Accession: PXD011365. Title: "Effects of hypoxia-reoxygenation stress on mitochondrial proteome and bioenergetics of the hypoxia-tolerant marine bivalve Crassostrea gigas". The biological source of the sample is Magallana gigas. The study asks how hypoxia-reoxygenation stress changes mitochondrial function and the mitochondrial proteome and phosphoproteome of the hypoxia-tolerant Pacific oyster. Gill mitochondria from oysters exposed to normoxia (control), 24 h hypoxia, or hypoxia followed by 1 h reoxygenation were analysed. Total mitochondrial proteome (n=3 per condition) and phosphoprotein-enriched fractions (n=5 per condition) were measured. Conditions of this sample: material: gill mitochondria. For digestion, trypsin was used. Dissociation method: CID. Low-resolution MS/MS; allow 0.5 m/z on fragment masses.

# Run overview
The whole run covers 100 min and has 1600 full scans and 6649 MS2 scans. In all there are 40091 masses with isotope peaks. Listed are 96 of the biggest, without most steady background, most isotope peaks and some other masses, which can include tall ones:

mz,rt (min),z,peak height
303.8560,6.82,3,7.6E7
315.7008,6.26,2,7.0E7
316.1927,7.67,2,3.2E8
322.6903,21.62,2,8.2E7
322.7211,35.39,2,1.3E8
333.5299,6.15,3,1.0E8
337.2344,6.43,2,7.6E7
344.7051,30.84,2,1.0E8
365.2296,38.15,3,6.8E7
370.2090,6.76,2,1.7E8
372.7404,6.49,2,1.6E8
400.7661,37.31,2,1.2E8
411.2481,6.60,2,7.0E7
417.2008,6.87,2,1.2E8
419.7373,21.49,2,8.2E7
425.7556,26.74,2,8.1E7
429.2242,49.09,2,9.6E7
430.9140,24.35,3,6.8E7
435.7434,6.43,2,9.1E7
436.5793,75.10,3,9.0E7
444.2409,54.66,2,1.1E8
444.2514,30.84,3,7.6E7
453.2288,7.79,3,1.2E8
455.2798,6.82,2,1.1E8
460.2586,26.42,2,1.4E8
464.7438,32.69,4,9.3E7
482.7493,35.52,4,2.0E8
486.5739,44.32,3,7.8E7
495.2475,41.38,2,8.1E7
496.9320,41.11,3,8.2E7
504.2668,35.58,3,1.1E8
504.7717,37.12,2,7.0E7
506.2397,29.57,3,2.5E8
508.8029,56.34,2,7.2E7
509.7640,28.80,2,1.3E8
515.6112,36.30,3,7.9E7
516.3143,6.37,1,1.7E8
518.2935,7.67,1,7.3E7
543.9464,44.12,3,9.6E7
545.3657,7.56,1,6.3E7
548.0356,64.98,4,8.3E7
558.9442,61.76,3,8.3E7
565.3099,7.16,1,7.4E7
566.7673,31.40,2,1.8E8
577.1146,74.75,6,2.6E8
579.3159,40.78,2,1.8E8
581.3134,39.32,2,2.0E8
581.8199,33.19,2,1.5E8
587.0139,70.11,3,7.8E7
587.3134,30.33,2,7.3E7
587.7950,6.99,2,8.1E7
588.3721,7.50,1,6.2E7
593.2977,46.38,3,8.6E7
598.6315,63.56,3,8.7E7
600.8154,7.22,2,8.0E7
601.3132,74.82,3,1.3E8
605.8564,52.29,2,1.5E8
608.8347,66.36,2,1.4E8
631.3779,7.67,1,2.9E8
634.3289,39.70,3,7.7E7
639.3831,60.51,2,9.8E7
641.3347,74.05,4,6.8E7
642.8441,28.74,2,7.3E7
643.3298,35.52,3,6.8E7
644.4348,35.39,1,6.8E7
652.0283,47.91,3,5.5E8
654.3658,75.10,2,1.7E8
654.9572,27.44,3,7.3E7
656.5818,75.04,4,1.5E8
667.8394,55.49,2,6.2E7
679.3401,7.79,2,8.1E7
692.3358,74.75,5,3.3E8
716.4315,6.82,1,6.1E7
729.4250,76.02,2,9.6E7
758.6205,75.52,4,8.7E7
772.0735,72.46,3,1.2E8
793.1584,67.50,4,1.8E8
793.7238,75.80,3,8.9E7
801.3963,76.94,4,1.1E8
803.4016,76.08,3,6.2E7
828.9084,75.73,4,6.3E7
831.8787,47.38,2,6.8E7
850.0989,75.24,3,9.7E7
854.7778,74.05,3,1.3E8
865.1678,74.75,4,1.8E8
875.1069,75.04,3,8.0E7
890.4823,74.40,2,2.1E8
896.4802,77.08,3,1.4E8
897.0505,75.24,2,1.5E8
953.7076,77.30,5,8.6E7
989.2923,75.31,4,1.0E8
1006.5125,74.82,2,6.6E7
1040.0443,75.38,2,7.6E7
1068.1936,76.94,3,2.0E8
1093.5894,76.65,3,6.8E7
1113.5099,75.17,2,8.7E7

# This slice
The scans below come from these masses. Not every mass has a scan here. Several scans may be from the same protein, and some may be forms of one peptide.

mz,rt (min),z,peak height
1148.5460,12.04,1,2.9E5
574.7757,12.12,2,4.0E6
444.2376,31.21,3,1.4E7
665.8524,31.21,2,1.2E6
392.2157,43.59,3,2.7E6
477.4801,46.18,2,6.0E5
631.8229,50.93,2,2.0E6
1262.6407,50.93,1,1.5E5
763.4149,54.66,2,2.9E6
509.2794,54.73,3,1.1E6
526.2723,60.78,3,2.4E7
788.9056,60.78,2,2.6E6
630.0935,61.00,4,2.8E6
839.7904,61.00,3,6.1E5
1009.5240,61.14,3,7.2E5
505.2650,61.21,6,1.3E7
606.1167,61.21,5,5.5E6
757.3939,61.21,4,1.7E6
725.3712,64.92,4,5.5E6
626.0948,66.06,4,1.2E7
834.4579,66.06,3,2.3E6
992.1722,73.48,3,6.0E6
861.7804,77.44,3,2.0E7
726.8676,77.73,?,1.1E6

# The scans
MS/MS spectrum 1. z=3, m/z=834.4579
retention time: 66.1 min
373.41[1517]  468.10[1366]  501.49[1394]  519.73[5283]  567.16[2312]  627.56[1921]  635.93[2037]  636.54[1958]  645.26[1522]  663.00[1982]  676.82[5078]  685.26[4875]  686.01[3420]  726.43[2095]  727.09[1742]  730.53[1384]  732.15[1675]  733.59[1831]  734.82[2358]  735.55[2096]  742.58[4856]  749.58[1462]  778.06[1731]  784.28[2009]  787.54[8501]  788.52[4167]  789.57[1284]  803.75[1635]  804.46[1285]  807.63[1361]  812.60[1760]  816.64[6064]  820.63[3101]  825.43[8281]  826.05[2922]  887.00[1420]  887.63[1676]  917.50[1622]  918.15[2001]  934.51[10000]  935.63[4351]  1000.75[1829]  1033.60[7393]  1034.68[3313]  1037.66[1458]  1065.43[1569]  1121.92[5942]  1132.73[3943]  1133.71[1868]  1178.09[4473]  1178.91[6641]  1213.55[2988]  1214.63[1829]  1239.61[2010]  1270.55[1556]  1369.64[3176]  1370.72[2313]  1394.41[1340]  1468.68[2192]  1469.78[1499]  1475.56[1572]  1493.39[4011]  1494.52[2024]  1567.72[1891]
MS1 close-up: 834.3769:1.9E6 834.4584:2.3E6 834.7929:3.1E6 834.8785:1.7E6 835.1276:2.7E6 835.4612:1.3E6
Sequence: GMALNLERDNVGVVVFGNDKLIK
Estimated confidence: 0.99
Not ruled out: -
Fragment ions: 373.41 = y3, 501.49 = y4 or y14^3, 635.93 = b12^2 or y12-H2O^2, 645.26 = y12^2, 685.26 = b13^2, 730.53 = y6, 734.82 = b14^2, 784.28 = b15^2, 787.54 = y7, 788.52 = y7 isotope, 917.50 = y8-NH3, 934.51 = y8, 935.63 = y8 isotope, 1033.60 = y9, 1034.68 = y9 isotope, 1065.43 = y19^2 or b20^2, 1121.92 = y20^2 or b21^2, 1132.73 = y10, 1133.71 = y10 isotope, 1178.09 = b22^2, 1213.55 = b11, 1214.63 = b11 isotope, 1270.55 = b12, 1369.64 = b13, 1370.72 = b13 isotope, 1468.68 = b14, 1469.78 = b14 isotope, 1567.72 = b15

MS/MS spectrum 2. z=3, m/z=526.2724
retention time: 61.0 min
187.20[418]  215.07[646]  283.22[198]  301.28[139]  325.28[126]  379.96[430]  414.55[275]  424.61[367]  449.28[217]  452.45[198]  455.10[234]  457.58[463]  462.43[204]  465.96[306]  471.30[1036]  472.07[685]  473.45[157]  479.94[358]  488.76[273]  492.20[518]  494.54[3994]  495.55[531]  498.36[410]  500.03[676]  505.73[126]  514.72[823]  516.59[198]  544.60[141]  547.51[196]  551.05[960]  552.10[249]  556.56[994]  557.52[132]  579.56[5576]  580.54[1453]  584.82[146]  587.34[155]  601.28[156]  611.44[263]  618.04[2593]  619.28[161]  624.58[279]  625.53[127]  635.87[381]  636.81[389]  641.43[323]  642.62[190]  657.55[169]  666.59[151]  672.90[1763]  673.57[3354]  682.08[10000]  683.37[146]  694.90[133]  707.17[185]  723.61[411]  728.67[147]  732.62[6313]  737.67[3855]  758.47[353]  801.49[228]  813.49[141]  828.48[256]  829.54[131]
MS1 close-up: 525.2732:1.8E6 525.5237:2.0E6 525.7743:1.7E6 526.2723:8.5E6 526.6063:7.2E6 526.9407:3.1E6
Sequence: ITQFEAEFLDHVK
Estimated confidence: 0.99
Not ruled out: -
Fragment ions: 187.20 = a2, 215.07 = b2, 379.96 = y6^2, 479.94 = y8^2, 498.36 = y4, 611.44 = y5, 618.04 = y10^2, 672.90 = y11-H2O^2, 682.08 = y11^2, 732.62 = y12^2, 758.47 = y6

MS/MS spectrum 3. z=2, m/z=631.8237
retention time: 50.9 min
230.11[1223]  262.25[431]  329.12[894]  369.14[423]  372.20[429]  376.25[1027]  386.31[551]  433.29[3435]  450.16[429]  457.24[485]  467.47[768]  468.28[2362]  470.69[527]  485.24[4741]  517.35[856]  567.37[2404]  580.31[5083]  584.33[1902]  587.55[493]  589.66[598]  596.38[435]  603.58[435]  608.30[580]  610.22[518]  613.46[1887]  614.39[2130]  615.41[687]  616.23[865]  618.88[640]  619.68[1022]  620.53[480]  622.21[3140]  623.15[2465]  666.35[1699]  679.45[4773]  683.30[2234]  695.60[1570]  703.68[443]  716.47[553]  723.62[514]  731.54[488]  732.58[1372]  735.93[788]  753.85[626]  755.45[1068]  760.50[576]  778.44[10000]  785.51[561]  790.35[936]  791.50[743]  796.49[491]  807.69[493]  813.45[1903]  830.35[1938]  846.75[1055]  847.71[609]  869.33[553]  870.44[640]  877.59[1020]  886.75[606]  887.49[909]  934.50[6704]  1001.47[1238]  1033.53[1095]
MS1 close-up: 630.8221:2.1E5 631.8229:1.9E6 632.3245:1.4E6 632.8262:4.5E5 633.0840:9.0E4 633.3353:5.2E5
Sequence: DNVGVVVFGNDK
Estimated confidence: 0.99
Not ruled out: -
Fragment ions: 230.11 = b2, 262.25 = y2, 329.12 = b3, 369.14 = b4-NH3, 376.25 = y3, 386.31 = b4, 433.29 = y4, 457.24 = a5, 468.28 = b5-NH3, 485.24 = b5, 517.35 = y10^2, 567.37 = b6-NH3, 580.31 = y5, 584.33 = b6, 666.35 = b7-NH3, 679.45 = y6, 683.30 = b7, 760.50 = y7-H2O, 778.44 = y7, 813.45 = b8-NH3, 830.35 = b8, 870.44 = b9-NH3, 877.59 = y8, 887.49 = b9, 934.50 = y9, 1001.47 = b10, 1033.53 = y10

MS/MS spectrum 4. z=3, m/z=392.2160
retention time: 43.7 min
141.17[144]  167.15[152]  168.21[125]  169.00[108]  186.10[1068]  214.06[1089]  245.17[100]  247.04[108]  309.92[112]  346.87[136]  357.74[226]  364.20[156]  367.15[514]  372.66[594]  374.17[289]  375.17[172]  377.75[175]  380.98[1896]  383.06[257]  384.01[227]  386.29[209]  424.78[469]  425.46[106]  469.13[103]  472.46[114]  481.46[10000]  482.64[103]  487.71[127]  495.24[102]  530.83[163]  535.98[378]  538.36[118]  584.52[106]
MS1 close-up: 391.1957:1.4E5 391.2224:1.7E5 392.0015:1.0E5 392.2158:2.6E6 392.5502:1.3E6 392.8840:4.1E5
Sequence: NVIDELSKEK
Estimated confidence: 0.90
Not ruled out: -
Fragment ions: 186.10 = a2, 214.06 = b2, 367.15 = y6^2, 424.78 = y7^2, 481.46 = y8^2

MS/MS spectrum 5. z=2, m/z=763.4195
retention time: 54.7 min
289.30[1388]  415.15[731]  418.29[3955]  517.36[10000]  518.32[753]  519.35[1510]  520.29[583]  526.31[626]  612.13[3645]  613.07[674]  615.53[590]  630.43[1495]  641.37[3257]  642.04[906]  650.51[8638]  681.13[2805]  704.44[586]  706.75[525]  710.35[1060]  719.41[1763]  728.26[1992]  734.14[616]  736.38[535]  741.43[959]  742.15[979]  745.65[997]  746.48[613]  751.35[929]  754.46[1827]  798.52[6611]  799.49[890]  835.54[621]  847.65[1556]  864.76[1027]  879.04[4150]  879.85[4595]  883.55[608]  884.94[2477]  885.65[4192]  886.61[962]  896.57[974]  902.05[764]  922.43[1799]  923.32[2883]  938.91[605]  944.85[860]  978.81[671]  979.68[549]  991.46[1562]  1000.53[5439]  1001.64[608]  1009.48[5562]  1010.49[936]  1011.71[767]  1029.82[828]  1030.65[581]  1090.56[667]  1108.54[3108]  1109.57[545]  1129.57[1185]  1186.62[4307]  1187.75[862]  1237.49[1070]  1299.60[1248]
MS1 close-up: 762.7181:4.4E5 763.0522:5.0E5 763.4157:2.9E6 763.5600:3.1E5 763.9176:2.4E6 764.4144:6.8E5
Sequence: LLLGEDSPAIVENR
Estimated confidence: 0.99
Not ruled out: -
Fragment ions: 289.30 = y2, 418.29 = y3, 517.36 = y4, 518.32 = y4 isotope, 526.31 = b5, 630.43 = y5, 641.37 = b6, 650.51 = y12^2, 710.35 = b7-H2O, 754.46 = precursor-H2O^2, 798.52 = y7, 799.49 = y7 isotope, 885.65 = y8, 886.61 = y8 isotope, 896.57 = b9, 1000.53 = y9, 1001.64 = y9 isotope, 1009.48 = b10, 1010.49 = b10 isotope, 1090.56 = b11-H2O, 1108.54 = b11, 1109.57 = b11 isotope, 1129.57 = y10, 1186.62 = y11, 1187.75 = y11 isotope, 1299.60 = y12

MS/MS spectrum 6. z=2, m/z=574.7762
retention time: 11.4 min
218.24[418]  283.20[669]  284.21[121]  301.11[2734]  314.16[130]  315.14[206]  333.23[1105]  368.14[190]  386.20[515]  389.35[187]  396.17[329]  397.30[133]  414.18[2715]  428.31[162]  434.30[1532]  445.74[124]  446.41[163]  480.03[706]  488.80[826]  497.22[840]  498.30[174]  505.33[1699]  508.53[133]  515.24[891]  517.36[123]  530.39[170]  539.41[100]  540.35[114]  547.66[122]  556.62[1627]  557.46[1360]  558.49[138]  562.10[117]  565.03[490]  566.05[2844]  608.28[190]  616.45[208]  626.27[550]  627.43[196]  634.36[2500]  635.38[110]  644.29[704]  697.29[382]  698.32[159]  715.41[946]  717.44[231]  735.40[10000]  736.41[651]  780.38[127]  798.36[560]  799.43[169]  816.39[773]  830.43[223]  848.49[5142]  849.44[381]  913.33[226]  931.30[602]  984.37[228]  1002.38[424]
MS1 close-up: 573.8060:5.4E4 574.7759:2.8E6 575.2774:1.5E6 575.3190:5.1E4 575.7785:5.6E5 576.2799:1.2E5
Sequence: DGQITEATDAK
Estimated confidence: 0.99
Not ruled out: -
Fragment ions: 218.24 = y2, 283.20 = b3-H2O, 301.11 = b3, 315.14 = y3-H2O, 333.23 = y3, 386.20 = a4, 396.17 = b4-H2O, 414.18 = b4, 434.30 = y4, 488.80 = y9^2, 497.22 = b5-H2O, 505.33 = y5, 515.24 = b5, 566.05 = precursor-H2O^2, 626.27 = b6-H2O, 627.43 = b6-H2O isotope, 634.36 = y6, 635.38 = y6 isotope, 644.29 = b6, 697.29 = b7-H2O, 715.41 = b7, 717.44 = y7-H2O, 735.40 = y7, 736.41 = y7 isotope, 798.36 = b8-H2O, 816.39 = b8, 830.43 = y8-H2O, 848.49 = y8, 849.44 = y8 isotope, 913.33 = b9-H2O, 931.30 = b9, 984.37 = b10-H2O, 1002.38 = b10

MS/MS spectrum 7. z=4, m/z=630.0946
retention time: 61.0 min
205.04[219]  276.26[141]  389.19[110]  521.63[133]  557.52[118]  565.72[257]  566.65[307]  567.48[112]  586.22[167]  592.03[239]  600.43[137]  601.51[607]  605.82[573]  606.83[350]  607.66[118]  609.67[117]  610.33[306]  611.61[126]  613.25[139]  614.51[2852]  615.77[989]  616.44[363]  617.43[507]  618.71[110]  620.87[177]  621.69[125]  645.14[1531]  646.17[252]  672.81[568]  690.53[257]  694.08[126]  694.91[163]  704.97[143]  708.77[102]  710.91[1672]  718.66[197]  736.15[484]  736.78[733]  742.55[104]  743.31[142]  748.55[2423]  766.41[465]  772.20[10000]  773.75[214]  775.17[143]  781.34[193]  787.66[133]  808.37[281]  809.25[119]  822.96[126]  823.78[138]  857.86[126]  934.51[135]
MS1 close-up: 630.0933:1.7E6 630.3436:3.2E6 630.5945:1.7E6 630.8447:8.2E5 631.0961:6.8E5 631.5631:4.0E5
Sequence: GM[+15.9949]ALNLERDNVGVVVFGNDKLIK
Estimated confidence: 0.99
Not ruled out: -
Fragment ions: 205.04 = b2, 565.72 = b10^2, 592.03 = y16^3, 615.77 = b11^2, 645.14 = y12^2, 748.55 = y20^3, 772.20 = y21^3

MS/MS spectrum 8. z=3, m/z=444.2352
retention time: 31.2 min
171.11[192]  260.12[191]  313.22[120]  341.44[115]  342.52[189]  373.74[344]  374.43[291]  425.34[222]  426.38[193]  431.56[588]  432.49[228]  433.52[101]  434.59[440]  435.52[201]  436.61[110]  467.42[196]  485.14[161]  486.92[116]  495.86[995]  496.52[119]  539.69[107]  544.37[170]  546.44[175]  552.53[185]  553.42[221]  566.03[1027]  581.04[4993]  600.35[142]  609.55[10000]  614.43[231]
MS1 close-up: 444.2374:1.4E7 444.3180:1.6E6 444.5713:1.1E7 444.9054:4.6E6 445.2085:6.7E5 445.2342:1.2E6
Sequence: IGGLEDEVSKQR
Estimated confidence: 0.90
Not ruled out: -
Fragment ions: 373.74 = y6^2, 495.86 = y8^2, 581.04 = y10^2, 609.55 = y11^2

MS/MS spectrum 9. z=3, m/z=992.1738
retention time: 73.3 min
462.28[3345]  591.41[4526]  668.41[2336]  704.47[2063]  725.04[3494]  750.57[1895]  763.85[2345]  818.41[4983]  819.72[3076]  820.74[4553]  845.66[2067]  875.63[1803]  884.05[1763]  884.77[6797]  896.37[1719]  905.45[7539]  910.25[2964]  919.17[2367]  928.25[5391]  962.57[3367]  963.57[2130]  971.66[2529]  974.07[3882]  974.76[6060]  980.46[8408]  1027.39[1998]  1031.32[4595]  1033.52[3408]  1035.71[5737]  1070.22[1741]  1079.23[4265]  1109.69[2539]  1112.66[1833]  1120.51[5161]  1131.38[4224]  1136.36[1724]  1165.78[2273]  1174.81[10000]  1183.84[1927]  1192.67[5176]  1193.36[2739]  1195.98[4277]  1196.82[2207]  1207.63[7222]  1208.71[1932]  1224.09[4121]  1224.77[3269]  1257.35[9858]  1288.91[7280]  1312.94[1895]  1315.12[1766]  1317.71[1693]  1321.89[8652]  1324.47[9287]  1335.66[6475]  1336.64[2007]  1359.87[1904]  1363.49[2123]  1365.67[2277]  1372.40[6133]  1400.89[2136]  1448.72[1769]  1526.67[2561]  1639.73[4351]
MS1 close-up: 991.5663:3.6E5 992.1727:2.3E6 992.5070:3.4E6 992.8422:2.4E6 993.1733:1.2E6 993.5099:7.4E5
Sequence: AAGGAAEVSSILEEKILGASSQSNLEETGR
Estimated confidence: 0.99
Not ruled out: -
Fragment ions: 462.28 = y4, 591.41 = y5, 668.41 = y13^2, 704.47 = y6, 725.04 = y14^2, 763.85 = b16^2, 818.41 = y7, 820.74 = b17^2, 845.66 = y16^2, 875.63 = b19-H2O^2, 884.77 = b19^2, 896.37 = b11-H2O, 905.45 = y8, 910.25 = y17^2, 919.17 = b20-H2O^2, 928.25 = b20^2, 971.66 = b21^2, 974.76 = y18^2, 1031.32 = y19^2, 1033.52 = y9, 1035.71 = b22^2, 1070.22 = b23-H2O^2, 1079.23 = b23^2, 1120.51 = y10, 1131.38 = y21^2, 1136.36 = b24^2, 1165.78 = y22-H2O^2, 1174.81 = y22^2, 1183.84 = b25-H2O^2, 1192.67 = b25^2, 1207.63 = y11, 1208.71 = y11 isotope, 1224.09 = y23^2, 1257.35 = b26^2, 1288.91 = y24^2, 1317.71 = y13-H2O, 1321.89 = b27^2, 1324.47 = y25^2, 1335.66 = y13, 1336.64 = y13 isotope, 1359.87 = y26^2, 1372.40 = b28^2, 1400.89 = b29^2, 1448.72 = y14, 1526.67 = b16

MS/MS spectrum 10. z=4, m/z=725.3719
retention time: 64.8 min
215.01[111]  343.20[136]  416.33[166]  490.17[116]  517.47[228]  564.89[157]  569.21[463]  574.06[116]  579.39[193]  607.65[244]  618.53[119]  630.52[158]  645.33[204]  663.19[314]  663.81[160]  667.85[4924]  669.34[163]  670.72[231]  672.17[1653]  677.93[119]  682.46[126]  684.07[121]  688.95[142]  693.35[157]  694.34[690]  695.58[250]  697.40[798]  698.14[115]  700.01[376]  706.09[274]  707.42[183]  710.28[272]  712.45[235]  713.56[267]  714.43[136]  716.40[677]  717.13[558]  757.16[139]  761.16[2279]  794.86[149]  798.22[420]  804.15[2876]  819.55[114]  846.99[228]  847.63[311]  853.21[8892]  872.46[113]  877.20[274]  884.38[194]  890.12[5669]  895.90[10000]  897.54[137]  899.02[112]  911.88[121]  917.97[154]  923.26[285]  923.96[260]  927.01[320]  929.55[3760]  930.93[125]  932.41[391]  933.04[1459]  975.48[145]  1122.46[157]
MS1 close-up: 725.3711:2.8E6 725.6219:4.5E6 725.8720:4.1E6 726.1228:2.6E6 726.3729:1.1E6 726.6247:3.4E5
Sequence: ITQFEAEFLDHVKGHQQEMLTQIR
Estimated confidence: 0.99
Not ruled out: -
Fragment ions: 569.21 = y14^3, 672.17 = b6-H2O, 761.16 = y19^3 or y6, 804.15 = y20^3, 853.21 = y14^2, 877.20 = b15^2, 895.90 = y22^3, 929.55 = y23^3

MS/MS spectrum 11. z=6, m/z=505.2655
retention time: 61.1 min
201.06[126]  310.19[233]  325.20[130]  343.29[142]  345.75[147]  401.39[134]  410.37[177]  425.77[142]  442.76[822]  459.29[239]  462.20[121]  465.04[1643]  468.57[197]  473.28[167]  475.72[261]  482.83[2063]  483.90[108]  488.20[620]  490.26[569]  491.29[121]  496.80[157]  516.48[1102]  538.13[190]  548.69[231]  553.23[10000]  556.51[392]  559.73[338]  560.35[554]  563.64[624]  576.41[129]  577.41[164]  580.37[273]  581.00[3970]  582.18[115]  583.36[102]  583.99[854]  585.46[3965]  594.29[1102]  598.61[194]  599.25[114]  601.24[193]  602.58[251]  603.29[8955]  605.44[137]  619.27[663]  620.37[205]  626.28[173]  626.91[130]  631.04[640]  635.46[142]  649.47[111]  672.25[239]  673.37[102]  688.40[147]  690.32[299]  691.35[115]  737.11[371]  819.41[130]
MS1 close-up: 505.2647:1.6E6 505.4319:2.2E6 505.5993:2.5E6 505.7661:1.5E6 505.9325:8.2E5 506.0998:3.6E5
Sequence: ITQFEAEFLDHVKGHQQEMLTQIRK
Estimated confidence: 0.90
Not ruled out: -
Fragment ions: 490.26 = b4, 491.29 = b4 isotope, 619.27 = b5, 620.37 = b5 isotope, 672.25 = b6-H2O, 673.37 = b6-H2O isotope, 690.32 = b6, 691.35 = b6 isotope

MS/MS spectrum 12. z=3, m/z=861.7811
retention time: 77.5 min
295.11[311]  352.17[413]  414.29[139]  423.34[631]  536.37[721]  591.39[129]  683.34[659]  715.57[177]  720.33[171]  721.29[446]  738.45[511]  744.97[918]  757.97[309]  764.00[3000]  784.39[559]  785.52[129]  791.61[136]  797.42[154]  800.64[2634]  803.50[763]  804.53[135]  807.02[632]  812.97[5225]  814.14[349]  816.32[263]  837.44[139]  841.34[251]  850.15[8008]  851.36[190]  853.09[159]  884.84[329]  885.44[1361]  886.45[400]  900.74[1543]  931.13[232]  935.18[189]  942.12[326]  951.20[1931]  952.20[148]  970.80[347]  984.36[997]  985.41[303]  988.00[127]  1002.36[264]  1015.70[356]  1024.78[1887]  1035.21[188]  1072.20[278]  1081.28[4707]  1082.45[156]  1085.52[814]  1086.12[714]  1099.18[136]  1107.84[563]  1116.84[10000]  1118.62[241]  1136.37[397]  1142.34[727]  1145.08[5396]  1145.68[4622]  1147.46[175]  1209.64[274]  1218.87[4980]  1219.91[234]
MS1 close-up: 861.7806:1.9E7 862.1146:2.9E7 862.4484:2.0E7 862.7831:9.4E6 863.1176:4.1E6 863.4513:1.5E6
Sequence: DGQITEATDAKLKEVVTTFLAGFE
Estimated confidence: 0.99
Not ruled out: -
Fragment ions: 295.11 = y2, 352.17 = y3, 423.34 = y4, 536.37 = y5, 683.34 = y6, 744.97 = b21^3, 764.00 = b22^3, 784.39 = y7, 785.52 = y7 isotope, 800.64 = b15^2, 812.97 = b23^3, 816.32 = b8, 850.15 = b16^2, 885.44 = y8, 886.45 = y8 isotope, 900.74 = b17^2, 942.12 = b18-H2O^2, 951.20 = b18^2, 970.80 = y18^2, 984.36 = y9 or b10-H2O, 1002.36 = b10, 1024.78 = b19^2, 1072.20 = b20-H2O^2, 1081.28 = b20^2, 1085.52 = y20^2, 1116.84 = b21^2, 1142.34 = y21^2, 1145.08 = b22^2, 1209.64 = b23-H2O^2, 1218.87 = b23^2

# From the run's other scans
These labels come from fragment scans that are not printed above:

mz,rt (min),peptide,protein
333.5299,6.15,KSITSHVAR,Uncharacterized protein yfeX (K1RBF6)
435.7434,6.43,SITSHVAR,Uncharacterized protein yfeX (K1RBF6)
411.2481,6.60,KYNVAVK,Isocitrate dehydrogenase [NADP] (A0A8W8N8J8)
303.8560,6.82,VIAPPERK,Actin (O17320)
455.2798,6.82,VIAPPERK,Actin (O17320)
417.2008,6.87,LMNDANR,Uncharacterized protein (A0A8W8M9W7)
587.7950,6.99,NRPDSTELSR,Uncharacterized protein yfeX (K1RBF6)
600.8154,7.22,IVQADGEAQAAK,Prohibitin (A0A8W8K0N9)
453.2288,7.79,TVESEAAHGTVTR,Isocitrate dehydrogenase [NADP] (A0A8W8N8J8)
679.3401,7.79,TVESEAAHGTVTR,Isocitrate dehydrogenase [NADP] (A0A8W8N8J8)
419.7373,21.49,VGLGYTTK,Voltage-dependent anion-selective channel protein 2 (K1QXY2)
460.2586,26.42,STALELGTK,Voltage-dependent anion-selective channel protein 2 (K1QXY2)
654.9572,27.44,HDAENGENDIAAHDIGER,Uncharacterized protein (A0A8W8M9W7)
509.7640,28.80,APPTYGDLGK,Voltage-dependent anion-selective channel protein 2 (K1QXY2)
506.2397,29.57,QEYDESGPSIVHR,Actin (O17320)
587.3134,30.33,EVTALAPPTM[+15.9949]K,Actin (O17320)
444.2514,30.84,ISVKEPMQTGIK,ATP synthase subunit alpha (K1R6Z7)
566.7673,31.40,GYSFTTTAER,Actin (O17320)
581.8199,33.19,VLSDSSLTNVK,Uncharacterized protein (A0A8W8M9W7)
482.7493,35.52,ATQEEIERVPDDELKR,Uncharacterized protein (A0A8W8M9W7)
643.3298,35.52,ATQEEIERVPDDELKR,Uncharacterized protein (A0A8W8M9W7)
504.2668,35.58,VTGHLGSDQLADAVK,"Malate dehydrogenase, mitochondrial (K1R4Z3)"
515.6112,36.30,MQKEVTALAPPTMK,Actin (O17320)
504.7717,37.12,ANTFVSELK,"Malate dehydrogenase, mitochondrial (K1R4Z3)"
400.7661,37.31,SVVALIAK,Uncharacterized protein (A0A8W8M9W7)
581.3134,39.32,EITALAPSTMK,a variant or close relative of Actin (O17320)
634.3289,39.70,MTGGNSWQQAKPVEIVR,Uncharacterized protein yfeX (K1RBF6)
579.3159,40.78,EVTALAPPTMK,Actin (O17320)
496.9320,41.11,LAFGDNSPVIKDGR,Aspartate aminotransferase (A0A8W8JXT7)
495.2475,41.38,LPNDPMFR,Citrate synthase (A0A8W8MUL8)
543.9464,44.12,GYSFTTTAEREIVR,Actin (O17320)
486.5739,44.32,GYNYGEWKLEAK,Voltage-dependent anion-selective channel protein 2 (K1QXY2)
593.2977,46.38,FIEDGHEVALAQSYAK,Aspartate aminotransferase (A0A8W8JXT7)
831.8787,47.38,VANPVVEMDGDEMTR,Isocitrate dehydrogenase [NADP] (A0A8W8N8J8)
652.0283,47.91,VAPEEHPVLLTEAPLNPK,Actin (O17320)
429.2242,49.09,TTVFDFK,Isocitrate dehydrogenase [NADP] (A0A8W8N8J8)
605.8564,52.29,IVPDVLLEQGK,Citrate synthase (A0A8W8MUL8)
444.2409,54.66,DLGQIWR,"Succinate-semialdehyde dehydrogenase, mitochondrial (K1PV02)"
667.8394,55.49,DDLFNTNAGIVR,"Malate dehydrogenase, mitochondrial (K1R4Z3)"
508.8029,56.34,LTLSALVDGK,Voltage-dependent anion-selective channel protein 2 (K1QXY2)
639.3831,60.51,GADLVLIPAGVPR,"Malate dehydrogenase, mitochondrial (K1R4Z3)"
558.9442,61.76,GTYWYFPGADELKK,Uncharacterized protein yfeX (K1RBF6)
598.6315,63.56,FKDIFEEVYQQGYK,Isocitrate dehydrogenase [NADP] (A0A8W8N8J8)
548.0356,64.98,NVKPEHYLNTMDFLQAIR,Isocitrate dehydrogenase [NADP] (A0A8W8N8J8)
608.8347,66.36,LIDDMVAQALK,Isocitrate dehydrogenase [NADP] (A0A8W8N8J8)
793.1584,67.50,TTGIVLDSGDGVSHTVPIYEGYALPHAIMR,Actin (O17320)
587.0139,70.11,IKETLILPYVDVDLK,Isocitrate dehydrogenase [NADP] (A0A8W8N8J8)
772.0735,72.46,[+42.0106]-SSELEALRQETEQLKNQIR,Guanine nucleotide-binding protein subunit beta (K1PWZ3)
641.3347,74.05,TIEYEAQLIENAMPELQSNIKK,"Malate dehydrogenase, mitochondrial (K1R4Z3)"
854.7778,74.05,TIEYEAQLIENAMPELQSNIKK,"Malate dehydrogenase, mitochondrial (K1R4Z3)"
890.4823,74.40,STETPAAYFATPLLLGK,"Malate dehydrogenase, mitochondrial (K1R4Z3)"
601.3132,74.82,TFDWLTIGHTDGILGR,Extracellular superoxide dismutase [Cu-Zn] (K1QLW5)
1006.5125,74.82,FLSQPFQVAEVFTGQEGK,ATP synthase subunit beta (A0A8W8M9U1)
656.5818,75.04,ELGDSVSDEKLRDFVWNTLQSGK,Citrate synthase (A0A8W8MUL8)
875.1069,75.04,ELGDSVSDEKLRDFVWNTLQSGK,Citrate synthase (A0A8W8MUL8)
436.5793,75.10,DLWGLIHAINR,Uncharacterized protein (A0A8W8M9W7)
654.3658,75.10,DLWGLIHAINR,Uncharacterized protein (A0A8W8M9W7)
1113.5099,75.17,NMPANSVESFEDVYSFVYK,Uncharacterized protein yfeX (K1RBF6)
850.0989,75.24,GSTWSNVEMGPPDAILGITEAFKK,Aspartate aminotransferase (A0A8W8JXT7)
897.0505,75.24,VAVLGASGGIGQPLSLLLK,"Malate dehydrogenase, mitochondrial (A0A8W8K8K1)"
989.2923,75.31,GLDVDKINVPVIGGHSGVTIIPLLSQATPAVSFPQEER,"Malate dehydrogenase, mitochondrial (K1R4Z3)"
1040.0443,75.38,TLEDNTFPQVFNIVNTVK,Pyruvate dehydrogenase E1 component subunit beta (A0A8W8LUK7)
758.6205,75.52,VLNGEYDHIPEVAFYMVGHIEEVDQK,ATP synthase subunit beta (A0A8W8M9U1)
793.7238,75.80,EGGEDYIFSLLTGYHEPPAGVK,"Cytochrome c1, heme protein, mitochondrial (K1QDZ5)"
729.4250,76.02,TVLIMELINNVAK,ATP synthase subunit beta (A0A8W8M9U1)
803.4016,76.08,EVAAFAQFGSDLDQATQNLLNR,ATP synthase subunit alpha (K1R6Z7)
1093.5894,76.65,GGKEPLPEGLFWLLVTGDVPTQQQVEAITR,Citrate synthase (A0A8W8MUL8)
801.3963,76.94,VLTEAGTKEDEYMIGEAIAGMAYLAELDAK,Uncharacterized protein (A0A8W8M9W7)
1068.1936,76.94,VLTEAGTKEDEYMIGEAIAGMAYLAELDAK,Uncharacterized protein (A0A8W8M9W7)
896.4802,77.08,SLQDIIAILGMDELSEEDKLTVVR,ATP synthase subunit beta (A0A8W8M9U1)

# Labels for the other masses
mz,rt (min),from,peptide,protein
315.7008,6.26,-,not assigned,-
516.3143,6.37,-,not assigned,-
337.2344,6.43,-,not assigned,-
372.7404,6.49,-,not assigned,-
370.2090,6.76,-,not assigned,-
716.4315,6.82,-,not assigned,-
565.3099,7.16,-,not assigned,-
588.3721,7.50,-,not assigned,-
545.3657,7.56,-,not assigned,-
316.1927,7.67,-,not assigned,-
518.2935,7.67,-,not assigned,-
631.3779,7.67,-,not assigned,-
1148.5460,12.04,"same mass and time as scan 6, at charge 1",DGQITEATDAK,ATP synthase subunit alpha (K1R6Z7)
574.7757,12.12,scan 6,DGQITEATDAK,ATP synthase subunit alpha (K1R6Z7)
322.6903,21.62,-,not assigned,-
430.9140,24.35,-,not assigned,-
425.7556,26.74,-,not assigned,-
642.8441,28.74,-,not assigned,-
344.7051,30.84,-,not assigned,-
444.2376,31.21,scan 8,IGGLEDEVSKQR,Non-neuronal cytoplasmic intermediate filament protein (K1PBC0)
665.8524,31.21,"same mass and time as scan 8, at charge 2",IGGLEDEVSKQR,Non-neuronal cytoplasmic intermediate filament protein (K1PBC0)
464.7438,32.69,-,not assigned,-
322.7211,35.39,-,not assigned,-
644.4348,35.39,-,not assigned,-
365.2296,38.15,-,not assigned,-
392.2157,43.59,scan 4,NVIDELSKEK,Non-neuronal cytoplasmic intermediate filament protein (K1PBC0)
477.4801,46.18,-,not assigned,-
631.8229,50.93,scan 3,DNVGVVVFGNDK,ATP synthase subunit alpha (K1R6Z7)
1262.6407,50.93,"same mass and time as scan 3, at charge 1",DNVGVVVFGNDK,ATP synthase subunit alpha (K1R6Z7)
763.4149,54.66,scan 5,LLLGEDSPAIVENR,aspartate transaminase (K1RAL0)
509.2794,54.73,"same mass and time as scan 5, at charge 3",LLLGEDSPAIVENR,aspartate transaminase (K1RAL0)
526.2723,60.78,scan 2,ITQFEAEFLDHVK,ATP synthase subunit alpha (K1R6Z7)
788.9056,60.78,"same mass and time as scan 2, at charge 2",ITQFEAEFLDHVK,ATP synthase subunit alpha (K1R6Z7)
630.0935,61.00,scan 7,GM[+15.9949]ALNLERDNVGVVVFGNDKLIK,ATP synthase subunit alpha (K1R6Z7)
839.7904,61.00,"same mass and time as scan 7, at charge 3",GM[+15.9949]ALNLERDNVGVVVFGNDKLIK,ATP synthase subunit alpha (K1R6Z7)
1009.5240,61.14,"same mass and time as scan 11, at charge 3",ITQFEAEFLDHVKGHQQEMLTQIRK,ATP synthase subunit alpha (K1R6Z7)
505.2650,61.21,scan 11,ITQFEAEFLDHVKGHQQEMLTQIRK,ATP synthase subunit alpha (K1R6Z7)
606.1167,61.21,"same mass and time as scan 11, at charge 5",ITQFEAEFLDHVKGHQQEMLTQIRK,ATP synthase subunit alpha (K1R6Z7)
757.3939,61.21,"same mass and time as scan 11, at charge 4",ITQFEAEFLDHVKGHQQEMLTQIRK,ATP synthase subunit alpha (K1R6Z7)
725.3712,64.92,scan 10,ITQFEAEFLDHVKGHQQEMLTQIR,ATP synthase subunit alpha (K1R6Z7)
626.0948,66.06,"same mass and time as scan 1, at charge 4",GMALNLERDNVGVVVFGNDKLIK,ATP synthase subunit alpha (K1R6Z7)
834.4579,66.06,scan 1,GMALNLERDNVGVVVFGNDKLIK,ATP synthase subunit alpha (K1R6Z7)
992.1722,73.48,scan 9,AAGGAAEVSSILEEKILGASSQSNLEETGR,ATP synthase subunit alpha (K1R6Z7)
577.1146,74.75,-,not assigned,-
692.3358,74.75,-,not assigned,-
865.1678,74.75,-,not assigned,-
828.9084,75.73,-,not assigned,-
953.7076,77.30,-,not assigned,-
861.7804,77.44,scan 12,DGQITEATDAKLKEVVTTFLAGFE,ATP synthase subunit alpha (K1R6Z7)
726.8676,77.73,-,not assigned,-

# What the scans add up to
- Scans 1, 2, 3, 6, 7, 9, 10, 11 and 12: 8 peptides of ATP synthase subunit alpha (CGI_10024501, K1R6Z7, Magallana gigas). These scans cover residues 44-73, 105-127 and 505-553 of its 553 residues.
- Scans 4 and 8: 2 peptides of Non-neuronal cytoplasmic intermediate filament protein (CGI_10010873, K1PBC0, Magallana gigas). These scans cover residues 132-141 and 197-208 of its 618 residues.